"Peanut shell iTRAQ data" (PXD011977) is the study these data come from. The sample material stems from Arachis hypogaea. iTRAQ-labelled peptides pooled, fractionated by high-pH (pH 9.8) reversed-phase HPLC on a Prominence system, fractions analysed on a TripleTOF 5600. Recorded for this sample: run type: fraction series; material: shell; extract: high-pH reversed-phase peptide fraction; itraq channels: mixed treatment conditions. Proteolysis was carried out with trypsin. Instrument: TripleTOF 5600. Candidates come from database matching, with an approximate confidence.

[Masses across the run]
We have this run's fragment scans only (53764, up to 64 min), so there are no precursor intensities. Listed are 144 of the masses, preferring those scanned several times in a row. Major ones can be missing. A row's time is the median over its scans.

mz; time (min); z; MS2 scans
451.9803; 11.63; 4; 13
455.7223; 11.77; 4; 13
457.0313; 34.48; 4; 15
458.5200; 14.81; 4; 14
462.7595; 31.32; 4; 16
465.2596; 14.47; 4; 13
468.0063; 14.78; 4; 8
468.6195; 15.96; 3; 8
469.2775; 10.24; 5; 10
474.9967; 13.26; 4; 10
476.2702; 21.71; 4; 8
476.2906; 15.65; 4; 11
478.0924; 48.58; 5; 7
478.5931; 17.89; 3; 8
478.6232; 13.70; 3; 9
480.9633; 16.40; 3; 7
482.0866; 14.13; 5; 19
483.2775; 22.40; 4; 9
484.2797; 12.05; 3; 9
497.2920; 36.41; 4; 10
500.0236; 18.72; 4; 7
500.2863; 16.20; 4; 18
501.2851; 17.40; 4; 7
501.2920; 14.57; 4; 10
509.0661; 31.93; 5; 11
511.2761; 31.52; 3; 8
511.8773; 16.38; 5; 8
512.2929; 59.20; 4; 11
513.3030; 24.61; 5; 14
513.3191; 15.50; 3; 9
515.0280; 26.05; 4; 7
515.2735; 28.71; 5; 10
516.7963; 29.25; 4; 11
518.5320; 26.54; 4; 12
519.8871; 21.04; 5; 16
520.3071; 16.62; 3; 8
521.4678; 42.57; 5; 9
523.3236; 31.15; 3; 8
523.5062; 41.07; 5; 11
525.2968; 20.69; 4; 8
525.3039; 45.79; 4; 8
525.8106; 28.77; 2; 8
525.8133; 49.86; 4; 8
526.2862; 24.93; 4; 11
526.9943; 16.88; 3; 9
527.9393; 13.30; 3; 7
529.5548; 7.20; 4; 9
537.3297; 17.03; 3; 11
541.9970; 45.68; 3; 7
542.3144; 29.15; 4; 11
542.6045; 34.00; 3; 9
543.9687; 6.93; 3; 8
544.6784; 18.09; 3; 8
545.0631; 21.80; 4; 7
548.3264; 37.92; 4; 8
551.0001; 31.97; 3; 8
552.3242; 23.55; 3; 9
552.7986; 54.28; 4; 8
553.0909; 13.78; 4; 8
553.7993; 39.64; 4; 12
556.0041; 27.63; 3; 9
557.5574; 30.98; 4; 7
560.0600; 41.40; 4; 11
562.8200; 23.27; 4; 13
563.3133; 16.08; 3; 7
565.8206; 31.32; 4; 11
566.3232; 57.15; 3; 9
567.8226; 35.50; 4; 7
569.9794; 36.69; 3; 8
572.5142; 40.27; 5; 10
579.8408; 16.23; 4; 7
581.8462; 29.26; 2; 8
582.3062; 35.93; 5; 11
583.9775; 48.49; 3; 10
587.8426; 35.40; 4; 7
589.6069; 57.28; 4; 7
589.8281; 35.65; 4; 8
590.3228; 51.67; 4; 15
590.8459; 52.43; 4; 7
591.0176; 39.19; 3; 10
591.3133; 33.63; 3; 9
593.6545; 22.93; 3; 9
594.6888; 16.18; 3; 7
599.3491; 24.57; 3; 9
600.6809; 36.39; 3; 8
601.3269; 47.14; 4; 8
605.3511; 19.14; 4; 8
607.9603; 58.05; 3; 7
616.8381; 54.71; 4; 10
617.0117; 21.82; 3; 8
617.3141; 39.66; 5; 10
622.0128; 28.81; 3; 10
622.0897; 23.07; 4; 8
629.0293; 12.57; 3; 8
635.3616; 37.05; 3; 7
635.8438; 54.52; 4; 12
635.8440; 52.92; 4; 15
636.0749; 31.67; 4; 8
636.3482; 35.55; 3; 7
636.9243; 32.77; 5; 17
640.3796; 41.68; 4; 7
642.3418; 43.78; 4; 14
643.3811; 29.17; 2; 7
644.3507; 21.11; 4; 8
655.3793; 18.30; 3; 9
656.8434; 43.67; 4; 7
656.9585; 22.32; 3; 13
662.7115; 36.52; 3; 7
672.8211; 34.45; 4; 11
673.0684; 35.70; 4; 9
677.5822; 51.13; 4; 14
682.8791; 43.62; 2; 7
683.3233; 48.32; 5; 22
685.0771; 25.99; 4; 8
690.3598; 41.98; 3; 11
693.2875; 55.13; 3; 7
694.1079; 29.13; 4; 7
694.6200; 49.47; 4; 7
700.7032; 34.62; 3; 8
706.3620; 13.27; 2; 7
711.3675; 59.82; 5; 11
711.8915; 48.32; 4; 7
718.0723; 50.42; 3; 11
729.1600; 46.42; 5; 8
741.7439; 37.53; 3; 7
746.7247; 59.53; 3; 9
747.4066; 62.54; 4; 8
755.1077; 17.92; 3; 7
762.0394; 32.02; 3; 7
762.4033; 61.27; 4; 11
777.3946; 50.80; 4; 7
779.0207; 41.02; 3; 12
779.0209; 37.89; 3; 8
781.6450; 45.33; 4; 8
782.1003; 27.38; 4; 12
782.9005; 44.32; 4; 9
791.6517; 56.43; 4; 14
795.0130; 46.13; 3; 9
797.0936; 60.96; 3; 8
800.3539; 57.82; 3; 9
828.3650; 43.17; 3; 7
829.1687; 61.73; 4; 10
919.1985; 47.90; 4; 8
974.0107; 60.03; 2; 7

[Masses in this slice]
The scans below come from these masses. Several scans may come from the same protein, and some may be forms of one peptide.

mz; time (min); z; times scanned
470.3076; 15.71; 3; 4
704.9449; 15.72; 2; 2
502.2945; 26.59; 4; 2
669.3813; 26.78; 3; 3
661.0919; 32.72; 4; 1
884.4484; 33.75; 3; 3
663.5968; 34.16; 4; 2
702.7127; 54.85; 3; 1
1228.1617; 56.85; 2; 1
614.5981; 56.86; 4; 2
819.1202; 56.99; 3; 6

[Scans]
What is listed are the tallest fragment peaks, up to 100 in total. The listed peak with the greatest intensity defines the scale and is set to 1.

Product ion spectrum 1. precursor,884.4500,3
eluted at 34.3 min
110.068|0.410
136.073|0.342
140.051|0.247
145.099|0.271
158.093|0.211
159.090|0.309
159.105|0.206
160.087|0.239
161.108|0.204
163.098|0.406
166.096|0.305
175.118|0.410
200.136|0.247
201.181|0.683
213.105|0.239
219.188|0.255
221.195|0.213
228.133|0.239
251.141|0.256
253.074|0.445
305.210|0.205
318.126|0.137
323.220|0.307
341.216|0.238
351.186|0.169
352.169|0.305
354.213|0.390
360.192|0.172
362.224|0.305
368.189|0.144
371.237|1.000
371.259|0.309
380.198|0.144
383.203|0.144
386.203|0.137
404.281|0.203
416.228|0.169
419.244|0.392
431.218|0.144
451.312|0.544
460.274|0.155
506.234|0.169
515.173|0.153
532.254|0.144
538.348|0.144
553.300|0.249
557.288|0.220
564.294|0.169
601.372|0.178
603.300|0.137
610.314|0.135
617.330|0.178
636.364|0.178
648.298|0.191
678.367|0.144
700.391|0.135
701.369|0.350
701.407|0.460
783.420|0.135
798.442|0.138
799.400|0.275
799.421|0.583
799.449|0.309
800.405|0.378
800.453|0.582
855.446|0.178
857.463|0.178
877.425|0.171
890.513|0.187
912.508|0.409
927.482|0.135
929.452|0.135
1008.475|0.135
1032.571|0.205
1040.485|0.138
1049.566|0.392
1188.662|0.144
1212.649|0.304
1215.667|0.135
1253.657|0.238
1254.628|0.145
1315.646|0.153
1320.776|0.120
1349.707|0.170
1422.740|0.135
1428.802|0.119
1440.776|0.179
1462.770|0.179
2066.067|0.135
ID: (itraq8)-GPQNPVLENWYHLPVAYHGR
Reliability: 90%
Source protein: fumarylacetoacetase (Ahy_B04g069550, A0A444ZCX7)
Assignments: y1 at 175.118; y4 at 532.254; y5 at 603.300; y7 at 799.421; y8 at 912.508; y9 at 1049.566; y10 at 1212.649; y15^2 at 927.482; b5 at 798.442; b9 at 1253.657; y1-NH3 at 158.093; y3-H2O at 351.186; y3-NH3 at 352.169; b10-NH3 at 1422.740; internal PVLEN at 553.300; immonium H at 110.068; immonium Y at 136.073; immonium W at 159.090

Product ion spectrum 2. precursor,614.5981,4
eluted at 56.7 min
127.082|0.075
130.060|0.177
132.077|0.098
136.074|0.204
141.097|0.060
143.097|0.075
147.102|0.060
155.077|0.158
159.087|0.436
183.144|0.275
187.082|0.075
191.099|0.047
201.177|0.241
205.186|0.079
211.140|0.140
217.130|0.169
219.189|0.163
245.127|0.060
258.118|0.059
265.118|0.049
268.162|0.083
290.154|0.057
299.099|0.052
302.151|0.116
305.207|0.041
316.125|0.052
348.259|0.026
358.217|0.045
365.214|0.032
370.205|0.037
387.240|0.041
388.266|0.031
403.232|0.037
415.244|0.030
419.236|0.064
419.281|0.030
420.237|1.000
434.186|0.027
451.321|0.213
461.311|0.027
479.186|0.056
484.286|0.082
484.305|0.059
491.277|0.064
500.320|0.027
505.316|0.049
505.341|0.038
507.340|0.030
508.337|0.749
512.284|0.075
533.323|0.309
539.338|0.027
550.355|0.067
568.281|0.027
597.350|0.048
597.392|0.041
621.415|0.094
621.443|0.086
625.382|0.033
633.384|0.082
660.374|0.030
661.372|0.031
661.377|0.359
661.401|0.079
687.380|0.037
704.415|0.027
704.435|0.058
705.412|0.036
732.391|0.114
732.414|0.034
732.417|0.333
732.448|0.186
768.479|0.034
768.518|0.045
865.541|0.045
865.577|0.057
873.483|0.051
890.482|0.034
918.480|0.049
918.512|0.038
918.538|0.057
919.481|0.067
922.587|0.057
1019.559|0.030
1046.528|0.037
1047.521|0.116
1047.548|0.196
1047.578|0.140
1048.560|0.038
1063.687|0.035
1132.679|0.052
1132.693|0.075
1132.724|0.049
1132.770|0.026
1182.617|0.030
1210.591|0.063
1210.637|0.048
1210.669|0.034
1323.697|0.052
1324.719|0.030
ID: (itraq8)-DIQAWEYIPLGPFLGK(itraq8)
Reliability: 99%
Source protein: fumarylacetoacetase (Ahy_B04g069550, A0A444ZCX7)
Assignments: y1 at 451.321; y2 at 508.337; y3 at 621.415; y4 at 768.479; y5 at 865.541; y8 at 1132.693; b1 at 420.237; b2 at 533.323; b3 at 661.377; b4 at 732.417; b5 at 918.512; b6 at 1047.548; b7 at 1210.591; b8 at 1323.697; a3 at 633.384; internal GPF at 302.151; internal PLGP at 365.214; internal WEY at 479.186; internal PLGPF at 512.284; immonium Y at 136.074; b6 13C at 1048.560

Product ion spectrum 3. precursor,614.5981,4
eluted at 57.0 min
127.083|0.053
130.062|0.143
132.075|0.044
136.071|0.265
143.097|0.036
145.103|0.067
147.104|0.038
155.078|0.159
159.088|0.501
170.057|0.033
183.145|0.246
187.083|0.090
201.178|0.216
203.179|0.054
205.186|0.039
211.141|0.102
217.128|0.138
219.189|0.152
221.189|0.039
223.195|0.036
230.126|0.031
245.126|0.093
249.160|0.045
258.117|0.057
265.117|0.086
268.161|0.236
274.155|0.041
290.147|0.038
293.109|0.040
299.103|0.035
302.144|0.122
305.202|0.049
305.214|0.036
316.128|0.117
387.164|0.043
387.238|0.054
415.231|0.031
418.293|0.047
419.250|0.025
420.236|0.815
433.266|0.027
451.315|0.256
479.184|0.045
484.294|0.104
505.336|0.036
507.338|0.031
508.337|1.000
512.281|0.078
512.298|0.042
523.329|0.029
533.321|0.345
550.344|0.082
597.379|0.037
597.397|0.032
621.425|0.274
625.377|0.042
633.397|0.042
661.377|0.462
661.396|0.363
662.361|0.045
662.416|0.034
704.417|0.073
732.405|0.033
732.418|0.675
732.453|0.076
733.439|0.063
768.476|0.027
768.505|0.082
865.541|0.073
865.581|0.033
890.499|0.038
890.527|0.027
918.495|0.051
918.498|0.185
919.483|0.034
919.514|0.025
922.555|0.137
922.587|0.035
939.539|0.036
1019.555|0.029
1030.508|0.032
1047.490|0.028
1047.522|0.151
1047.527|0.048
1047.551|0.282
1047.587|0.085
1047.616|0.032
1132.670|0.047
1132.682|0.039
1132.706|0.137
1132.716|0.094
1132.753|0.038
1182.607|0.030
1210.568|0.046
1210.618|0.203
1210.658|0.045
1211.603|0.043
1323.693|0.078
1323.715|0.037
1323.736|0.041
The same precursor as scan 2 and at about the same time. Recurring here: scan 2's b6, b7, b8, y1, y2, y3, y5 and y8.
ID: (itraq8)-DIQAWEYIPLGPFLGK(itraq8)
Reliability: 99%
Source protein: fumarylacetoacetase (Ahy_B04g069550, A0A444ZCX7)
Assignments: y1 at 451.315; y2 at 508.337; y3 at 621.425; y4 at 768.505; y5 at 865.541; y6 at 922.555; y8 at 1132.706; b1 at 420.236; b2 at 533.321; b3 at 661.377; b4 at 732.418; b5 at 918.498; b6 at 1047.551; b7 at 1210.618; b8 at 1323.693; b6-NH3 at 1030.508; a2 at 505.336; a3 at 633.397; a5 at 890.499; a7 at 1182.607; internal PF at 245.126; internal WE at 316.128; internal AWE at 387.164; internal LGPF at 415.231; tag ion at 305.214

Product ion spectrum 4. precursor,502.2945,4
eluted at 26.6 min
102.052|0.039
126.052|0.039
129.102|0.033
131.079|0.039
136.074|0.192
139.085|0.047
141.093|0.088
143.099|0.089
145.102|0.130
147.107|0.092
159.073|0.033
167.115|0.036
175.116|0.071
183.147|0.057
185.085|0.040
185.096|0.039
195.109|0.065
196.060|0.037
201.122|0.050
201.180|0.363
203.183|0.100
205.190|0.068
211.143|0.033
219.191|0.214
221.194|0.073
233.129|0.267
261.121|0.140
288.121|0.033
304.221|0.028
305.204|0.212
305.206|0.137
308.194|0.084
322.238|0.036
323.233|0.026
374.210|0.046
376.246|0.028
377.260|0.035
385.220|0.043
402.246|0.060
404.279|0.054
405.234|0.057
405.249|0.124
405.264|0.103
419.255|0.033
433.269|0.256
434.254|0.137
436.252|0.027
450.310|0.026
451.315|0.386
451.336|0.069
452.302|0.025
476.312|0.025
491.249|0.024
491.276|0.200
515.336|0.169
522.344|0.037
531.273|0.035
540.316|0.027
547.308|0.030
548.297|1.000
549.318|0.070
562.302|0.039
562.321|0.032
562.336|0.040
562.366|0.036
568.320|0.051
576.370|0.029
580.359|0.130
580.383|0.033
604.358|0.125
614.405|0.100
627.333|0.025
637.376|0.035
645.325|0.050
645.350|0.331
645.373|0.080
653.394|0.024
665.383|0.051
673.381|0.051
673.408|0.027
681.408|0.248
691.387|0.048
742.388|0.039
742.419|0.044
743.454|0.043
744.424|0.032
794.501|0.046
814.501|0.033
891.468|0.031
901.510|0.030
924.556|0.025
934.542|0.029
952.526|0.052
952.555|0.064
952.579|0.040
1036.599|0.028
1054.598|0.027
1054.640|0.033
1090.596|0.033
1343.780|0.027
ID: (itraq8)-QDPPPLPYLTEK(itraq8)
Reliability: 99%
Source protein: fumarylacetoacetase (Ahy_B04g069550, A0A444ZCX7)
Assignments: y1 at 451.315; y2 at 580.359; y3 at 681.408; y4 at 794.501; y6 at 1054.598; b1 at 433.269; b2 at 548.297; b3 at 645.350; b4 at 742.419; b6 at 952.555; y6-H2O at 1036.599; y9-H2O at 1343.780; b2-NH3 at 531.273; b3-H2O at 627.333; b6-H2O at 934.542; internal LPY at 374.210; internal PPPL at 405.249; immonium Y at 136.074
Apparently also in the isolation window: (itraq8)-EGISAEVINLR, 3+, precursor 502.30. Ions: y3 at 402.246; b2 at 491.276; b3 at 604.358; b4 at 691.387; b6 at 891.468; y8 at 901.510

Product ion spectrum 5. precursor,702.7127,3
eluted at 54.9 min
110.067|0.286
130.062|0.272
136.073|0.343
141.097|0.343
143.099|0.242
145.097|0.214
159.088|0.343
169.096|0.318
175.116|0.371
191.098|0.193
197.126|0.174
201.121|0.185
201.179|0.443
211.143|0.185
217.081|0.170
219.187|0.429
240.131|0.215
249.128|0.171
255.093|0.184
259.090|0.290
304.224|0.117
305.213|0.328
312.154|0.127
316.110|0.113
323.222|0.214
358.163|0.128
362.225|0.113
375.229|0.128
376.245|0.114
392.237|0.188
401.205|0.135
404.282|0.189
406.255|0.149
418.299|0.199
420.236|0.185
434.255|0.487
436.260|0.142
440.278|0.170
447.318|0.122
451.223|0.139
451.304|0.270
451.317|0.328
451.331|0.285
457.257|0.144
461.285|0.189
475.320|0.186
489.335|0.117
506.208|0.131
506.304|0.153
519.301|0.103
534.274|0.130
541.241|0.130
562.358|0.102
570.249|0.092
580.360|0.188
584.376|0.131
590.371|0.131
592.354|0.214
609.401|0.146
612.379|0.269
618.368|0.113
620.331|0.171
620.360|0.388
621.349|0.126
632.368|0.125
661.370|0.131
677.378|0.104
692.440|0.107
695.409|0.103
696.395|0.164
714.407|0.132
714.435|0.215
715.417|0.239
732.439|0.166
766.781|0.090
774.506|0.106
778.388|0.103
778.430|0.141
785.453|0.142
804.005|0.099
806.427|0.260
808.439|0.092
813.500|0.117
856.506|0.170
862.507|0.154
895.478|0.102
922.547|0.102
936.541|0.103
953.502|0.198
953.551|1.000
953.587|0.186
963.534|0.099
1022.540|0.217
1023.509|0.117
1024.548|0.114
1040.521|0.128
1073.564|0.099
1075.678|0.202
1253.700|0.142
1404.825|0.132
ID: (itraq8)-EWWFSIPAAPVTLER
Reliability: 99%
Source protein: Uncharacterized protein (Ahy_B05g075083, A0A444Z0I3)
Assignments: y1 at 175.116; y6 at 714.407; y7 at 785.453; y9 at 953.551; b1 at 434.255; b2 at 620.331; b3 at 806.427; b5 at 1040.521; y6-H2O at 696.395; y8-NH3^2 at 420.236; a1 at 406.255; a3 at 778.430; tag ion at 305.213

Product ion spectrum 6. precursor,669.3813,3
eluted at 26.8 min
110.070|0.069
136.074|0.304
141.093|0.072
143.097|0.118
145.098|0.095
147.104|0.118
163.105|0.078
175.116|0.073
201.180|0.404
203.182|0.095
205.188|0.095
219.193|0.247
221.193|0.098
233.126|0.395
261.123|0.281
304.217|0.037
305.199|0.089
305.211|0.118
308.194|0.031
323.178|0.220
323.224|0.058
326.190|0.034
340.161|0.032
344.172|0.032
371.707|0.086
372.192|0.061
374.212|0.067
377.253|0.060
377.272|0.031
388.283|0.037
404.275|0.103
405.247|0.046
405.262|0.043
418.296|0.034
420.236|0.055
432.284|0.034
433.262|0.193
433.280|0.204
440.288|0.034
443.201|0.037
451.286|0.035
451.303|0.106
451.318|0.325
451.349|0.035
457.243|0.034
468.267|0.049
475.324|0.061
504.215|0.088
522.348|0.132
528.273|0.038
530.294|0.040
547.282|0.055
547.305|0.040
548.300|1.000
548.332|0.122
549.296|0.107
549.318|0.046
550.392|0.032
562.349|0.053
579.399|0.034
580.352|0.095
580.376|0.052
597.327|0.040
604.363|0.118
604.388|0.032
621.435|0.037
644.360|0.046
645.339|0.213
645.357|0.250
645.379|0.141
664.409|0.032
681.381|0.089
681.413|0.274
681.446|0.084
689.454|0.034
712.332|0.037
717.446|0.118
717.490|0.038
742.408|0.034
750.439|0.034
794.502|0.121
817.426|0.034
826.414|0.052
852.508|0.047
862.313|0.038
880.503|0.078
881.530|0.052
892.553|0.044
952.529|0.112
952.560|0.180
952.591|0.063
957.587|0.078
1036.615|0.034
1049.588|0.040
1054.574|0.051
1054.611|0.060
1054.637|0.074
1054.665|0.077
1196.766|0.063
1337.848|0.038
The same neutral mass as scan 4, in a different charge state and at about the same time. The peaks in common include that scan's b2, b3, b4, y1, y2, y3, y4 and y6.
ID: (itraq8)-QDPPPLPYLTEK(itraq8)
Reliability: 99%
Source protein: fumarylacetoacetase (Ahy_B04g069550, A0A444ZCX7)
Assignments: y1 at 451.318; y2 at 580.352; y3 at 681.413; y4 at 794.502; y6 at 1054.611; b1 at 433.280; b2 at 548.300; b3 at 645.357; b4 at 742.408; b6 at 952.529; b7 at 1049.588; y2-H2O at 562.349; y6-H2O at 1036.615; b2-H2O at 530.294; internal LPY at 374.212; immonium Y at 136.074; tag ion at 305.211

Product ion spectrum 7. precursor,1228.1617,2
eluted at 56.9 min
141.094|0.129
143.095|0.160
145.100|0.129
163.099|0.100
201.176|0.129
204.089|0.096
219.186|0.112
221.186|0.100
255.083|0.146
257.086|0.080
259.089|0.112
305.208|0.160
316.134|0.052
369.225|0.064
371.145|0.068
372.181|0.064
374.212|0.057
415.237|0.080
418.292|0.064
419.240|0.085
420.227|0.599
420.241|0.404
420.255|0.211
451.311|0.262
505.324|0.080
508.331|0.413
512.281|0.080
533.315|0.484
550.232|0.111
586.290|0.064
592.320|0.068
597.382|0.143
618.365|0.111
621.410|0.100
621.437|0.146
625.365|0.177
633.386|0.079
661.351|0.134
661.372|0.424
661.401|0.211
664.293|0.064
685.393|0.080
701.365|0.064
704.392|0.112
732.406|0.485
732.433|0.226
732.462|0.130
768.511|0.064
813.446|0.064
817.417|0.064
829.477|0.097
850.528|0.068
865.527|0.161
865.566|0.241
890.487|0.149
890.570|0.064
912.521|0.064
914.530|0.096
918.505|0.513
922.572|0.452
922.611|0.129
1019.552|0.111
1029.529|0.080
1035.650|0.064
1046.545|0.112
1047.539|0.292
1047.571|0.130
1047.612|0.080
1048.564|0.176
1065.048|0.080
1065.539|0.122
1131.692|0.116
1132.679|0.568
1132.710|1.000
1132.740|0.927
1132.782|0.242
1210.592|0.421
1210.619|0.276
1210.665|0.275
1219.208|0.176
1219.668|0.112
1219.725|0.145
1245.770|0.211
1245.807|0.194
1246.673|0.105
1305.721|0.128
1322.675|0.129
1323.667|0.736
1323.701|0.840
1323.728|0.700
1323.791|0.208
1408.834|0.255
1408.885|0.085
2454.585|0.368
The same neutral mass as scan 2, at another charge and at about the same time. Recurring here: scan 2's b6, b7, b8, y1, y2, y3, y5 and y8.
ID: (itraq8)-DIQAWEYIPLGPFLGK(itraq8)
Reliability: 99%
Source protein: fumarylacetoacetase (Ahy_B04g069550, A0A444ZCX7)
Assignments: y1 at 451.311; y2 at 508.331; y3 at 621.410; y5 at 865.527; y6 at 922.572; y7 at 1035.650; y8 at 1132.710; y9 at 1245.770; y10 at 1408.834; b1 at 420.241; b2 at 533.315; b3 at 661.372; b4 at 732.406; b5 at 918.505; b6 at 1047.539; b7 at 1210.592; b8 at 1323.701; b6-H2O at 1029.529; a2 at 505.324; a3 at 633.386; precursor-H2O^2 at 1219.208; precursor-NH3^2 at 1219.668; internal PLGPF at 512.281; internal PLGPFL at 625.365; tag ion at 305.208

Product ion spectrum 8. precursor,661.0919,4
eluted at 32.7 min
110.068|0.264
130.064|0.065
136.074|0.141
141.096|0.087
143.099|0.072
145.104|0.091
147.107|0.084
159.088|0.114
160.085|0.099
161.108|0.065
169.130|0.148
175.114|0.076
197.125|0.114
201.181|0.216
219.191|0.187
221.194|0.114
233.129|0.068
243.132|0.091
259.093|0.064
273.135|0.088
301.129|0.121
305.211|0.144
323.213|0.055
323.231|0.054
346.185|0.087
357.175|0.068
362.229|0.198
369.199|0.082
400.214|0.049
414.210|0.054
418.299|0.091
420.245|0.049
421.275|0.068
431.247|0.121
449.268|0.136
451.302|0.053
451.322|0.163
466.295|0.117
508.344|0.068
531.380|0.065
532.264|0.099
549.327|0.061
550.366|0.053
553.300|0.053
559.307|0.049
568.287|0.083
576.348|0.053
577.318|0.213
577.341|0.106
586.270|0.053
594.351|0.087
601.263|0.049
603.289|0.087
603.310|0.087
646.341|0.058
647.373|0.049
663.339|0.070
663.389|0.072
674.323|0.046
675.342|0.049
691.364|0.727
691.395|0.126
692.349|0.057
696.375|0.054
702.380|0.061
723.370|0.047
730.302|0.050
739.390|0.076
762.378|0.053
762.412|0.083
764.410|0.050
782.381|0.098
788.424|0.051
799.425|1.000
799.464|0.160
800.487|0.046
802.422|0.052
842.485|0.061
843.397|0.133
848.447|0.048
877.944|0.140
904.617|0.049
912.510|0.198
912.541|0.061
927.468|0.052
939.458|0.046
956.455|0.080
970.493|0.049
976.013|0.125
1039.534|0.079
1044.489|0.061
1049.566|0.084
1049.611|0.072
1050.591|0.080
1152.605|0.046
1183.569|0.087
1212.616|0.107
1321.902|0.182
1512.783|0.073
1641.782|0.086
ID: (itraq8)-GSQNPVLENWYHLPVAYHGR
Reliability: 99%
Source protein: a variant or close relative of fumarylacetoacetase (Ahy_B04g069550, A0A444ZCX7)
Assignments: y3 at 369.199; y4 at 532.264; y5 at 603.310; y6 at 702.380; y7 at 799.425; y7^2 at 400.214; y8 at 912.510; y9 at 1049.566; y10 at 1212.616; y13 at 1641.782; y14^2 at 877.944; y15^2 at 927.468; y16^2 at 976.013; b1 at 362.229; b2 at 449.268; b3 at 577.318; b4 at 691.364; b5 at 788.424; b14^2 at 970.493; y5-NH3 at 586.270; y7-NH3 at 782.381; b2-H2O at 431.247; b3-H2O at 559.307; a2 at 421.275; a3 at 549.327; internal LE at 243.132; internal NW-CO at 273.135; internal NW at 301.129; internal LEN at 357.175; internal PVLEN at 553.300; internal PVAYH at 568.287; immonium H at 110.068; immonium Y at 136.074; tag ion at 305.211

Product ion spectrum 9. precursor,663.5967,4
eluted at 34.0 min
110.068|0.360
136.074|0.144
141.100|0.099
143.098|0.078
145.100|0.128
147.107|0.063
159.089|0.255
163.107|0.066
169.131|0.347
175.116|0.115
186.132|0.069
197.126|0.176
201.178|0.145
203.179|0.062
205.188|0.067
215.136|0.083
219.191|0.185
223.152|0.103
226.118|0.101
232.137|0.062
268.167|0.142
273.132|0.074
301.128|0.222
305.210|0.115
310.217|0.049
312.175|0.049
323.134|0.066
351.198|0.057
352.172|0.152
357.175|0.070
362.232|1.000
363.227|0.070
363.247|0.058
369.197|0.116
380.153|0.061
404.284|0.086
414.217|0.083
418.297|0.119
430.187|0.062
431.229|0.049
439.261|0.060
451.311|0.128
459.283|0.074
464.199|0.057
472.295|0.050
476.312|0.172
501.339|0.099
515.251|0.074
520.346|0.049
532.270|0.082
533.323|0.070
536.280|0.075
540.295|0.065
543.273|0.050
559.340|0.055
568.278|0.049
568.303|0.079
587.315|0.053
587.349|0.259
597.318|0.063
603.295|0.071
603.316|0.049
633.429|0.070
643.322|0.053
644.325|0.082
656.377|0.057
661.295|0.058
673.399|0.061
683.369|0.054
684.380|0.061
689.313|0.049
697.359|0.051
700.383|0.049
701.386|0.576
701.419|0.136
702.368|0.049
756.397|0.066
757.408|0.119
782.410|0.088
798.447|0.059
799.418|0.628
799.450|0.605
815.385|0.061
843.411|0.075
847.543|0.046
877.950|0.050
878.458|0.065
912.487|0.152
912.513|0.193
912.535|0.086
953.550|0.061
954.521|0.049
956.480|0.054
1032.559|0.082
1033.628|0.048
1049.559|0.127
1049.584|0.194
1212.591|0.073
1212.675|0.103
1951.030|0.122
Same neutral mass as scan 1, at another charge and at about the same time. Recurring here: scan 1's b5, y1, y5, y7, y8 and y9.
ID: (itraq8)-GPQNPVLENWYHLPVAYHGR
Reliability: 99%
Source protein: fumarylacetoacetase (Ahy_B04g069550, A0A444ZCX7)
Assignments: y1 at 175.116; y2 at 232.137; y3 at 369.197; y4 at 532.270; y5 at 603.295; y6 at 702.368; y7 at 799.418; y8 at 912.513; y9 at 1049.559; y14^2 at 877.950; y16 at 1951.030; b1 at 362.232; b2 at 459.283; b3 at 587.349; b4 at 701.386; b5 at 798.447; y3-NH3 at 352.172; y7-NH3 at 782.410; b4-H2O at 683.369; a3 at 559.340; internal PVA at 268.167; internal LEN at 357.175; internal PVAY at 431.229; internal PQNPV at 536.280; immonium H at 110.068; immonium Y at 136.074; immonium W at 159.089; tag ion at 305.210; y14^2 13C at 878.458

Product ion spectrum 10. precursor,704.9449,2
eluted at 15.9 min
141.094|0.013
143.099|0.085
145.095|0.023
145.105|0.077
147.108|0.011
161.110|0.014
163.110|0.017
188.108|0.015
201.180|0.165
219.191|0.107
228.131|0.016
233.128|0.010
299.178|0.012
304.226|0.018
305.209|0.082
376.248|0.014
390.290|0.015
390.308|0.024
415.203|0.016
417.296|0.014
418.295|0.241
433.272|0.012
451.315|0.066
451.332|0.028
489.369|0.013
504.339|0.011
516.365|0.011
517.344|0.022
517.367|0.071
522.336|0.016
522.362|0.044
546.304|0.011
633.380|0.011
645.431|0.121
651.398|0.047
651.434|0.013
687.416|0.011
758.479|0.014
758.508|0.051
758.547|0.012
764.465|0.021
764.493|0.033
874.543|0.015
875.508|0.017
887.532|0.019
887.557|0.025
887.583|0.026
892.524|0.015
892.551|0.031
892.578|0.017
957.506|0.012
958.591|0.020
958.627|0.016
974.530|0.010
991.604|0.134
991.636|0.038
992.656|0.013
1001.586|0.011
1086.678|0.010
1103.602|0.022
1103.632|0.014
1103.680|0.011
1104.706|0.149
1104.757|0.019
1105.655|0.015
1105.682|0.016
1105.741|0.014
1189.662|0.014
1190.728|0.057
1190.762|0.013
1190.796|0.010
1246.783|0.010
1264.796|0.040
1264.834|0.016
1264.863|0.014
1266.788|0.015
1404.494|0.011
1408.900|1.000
ID: (itraq8)-IVQIEAK(itraq8)
Reliability: 80%
Assignments: y1 at 451.315; y2 at 522.362; y3 at 651.398; y4 at 764.493; y5 at 892.551; y6 at 991.604; b1 at 418.295; b2 at 517.367; b3 at 645.431; b4 at 758.508; b5 at 887.557; b6 at 958.591; y3-H2O at 633.380; y5-H2O at 874.543; y5-NH3 at 875.508; a1 at 390.308; a2 at 489.369; precursor at 1408.900

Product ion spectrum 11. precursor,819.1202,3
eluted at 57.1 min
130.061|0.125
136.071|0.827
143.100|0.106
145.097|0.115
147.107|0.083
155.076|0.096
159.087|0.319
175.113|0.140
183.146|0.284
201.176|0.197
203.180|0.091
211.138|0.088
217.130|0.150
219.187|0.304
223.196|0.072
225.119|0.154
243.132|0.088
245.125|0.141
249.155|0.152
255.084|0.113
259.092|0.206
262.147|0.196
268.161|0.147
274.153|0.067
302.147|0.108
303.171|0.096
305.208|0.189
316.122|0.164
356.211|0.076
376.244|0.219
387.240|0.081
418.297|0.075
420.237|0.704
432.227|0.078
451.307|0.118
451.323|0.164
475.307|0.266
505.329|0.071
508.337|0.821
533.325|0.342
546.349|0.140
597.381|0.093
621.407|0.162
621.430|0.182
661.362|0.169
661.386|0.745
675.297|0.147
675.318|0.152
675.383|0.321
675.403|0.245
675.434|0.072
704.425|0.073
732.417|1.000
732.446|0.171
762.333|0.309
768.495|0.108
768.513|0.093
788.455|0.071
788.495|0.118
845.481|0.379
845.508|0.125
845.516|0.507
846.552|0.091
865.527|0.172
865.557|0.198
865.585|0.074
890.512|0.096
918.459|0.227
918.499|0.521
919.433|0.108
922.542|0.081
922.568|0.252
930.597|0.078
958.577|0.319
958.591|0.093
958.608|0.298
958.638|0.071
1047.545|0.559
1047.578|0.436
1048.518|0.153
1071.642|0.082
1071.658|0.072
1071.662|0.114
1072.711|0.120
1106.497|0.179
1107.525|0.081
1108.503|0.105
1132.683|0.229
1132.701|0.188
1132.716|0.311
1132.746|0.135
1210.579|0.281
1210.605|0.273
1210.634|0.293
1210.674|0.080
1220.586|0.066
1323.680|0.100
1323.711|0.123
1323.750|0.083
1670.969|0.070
The same neutral mass as scan 2, in a different charge state and at about the same time. The peaks in common include scan 2's b7, b8, y1, y2, y3, y4, y5 and y8.
ID: (itraq8)-DIQAWEYIPLGPFLGK(itraq8)
Reliability: 99%
Source protein: fumarylacetoacetase (Ahy_B04g069550, A0A444ZCX7)
Assignments: y1 at 451.323; y2 at 508.337; y3 at 621.430; y4 at 768.495; y5 at 865.557; y6 at 922.568; y8 at 1132.701; b1 at 420.237; b2 at 533.325; b3 at 661.386; b4 at 732.417; b5 at 918.499; b6 at 1047.545; b7 at 1210.605; b8 at 1323.680; y4-NH3^2 at 376.244; a2 at 505.329; a4 at 704.425; a5 at 890.512
Apparently also in the isolation window: (itraq8)-AVAELGLLYLGMGVSGGEEGAR, 3+, precursor 818.43. Ions: b4 at 675.403; b6 at 845.508; b7 at 958.591; y12 at 1106.497

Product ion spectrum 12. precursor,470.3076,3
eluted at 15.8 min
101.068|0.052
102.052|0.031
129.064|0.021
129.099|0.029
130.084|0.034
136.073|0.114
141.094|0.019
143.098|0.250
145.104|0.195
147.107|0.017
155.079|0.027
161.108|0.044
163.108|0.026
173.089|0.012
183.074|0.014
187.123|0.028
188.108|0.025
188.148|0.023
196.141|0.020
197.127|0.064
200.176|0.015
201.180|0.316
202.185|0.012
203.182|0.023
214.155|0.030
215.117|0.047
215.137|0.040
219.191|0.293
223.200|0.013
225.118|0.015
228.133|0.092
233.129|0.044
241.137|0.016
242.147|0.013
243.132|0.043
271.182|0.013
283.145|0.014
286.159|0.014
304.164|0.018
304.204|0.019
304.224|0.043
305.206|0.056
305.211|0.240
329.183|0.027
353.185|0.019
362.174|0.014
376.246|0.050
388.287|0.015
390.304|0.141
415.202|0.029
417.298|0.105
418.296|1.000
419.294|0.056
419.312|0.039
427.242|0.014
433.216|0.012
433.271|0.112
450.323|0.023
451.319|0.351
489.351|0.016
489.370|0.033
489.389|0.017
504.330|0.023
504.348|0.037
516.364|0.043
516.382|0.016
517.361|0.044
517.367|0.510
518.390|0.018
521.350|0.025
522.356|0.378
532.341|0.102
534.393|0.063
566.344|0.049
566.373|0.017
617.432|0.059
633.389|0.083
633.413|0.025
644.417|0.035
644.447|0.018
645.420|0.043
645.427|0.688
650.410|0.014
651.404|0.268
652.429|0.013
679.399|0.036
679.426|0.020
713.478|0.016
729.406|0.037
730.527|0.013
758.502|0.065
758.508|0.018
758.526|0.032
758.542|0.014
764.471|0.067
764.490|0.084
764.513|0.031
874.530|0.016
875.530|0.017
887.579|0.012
ID: (itraq8)-INLIEAK(itraq8)
Reliability: 30%
Not ruled out: (itraq8)-LNLIEAK(itraq8) (30%); (itraq8)-INLLEAK(itraq8) (30%)
Mass alone cannot separate the I and L versions.
Source protein: RNA helicase (Ahy_B02g058943, A0A445AFS2)
Assignments (best match): y1 at 451.319; y2 at 522.356; y3 at 651.404; y4 at 764.490; b1 at 418.296; b2 at 532.341; b3 at 645.427; b4 at 758.508; y3-H2O at 633.389; a1 at 390.304; a2 at 504.348; a3 at 617.432; internal NL at 228.133; tag ion at 305.211

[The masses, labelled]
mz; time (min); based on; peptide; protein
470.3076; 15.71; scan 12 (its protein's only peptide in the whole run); (itraq8)-INLIEAK(itraq8) (I or L uncertain); RNA helicase (A0A445AFS2) (rests on one peptide)
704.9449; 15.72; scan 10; (itraq8)-IVQIEAK(itraq8) (uncertain); -
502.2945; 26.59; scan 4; (itraq8)-QDPPPLPYLTEK(itraq8); fumarylacetoacetase (A0A444ZCX7)
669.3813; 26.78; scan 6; (itraq8)-QDPPPLPYLTEK(itraq8); fumarylacetoacetase (A0A444ZCX7)
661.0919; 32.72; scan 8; (itraq8)-GSQNPVLENWYHLPVAYHGR; a variant or close relative of fumarylacetoacetase (A0A444ZCX7)
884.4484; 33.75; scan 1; (itraq8)-GPQNPVLENWYHLPVAYHGR; fumarylacetoacetase (A0A444ZCX7)
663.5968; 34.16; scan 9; (itraq8)-GPQNPVLENWYHLPVAYHGR; fumarylacetoacetase (A0A444ZCX7)
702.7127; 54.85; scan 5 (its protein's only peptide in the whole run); (itraq8)-EWWFSIPAAPVTLER; Uncharacterized protein (A0A444Z0I3) (rests on one peptide)
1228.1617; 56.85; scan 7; (itraq8)-DIQAWEYIPLGPFLGK(itraq8); fumarylacetoacetase (A0A444ZCX7)
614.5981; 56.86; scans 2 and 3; (itraq8)-DIQAWEYIPLGPFLGK(itraq8); fumarylacetoacetase (A0A444ZCX7)
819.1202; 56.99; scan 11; (itraq8)-DIQAWEYIPLGPFLGK(itraq8); fumarylacetoacetase (A0A444ZCX7)

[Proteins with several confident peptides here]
- Scans 1, 2, 3, 4, 6, 7, 8, 9 and 11: 4 peptides of fumarylacetoacetase (Ahy_B04g069550, A0A444ZCX7) or of its close relatives.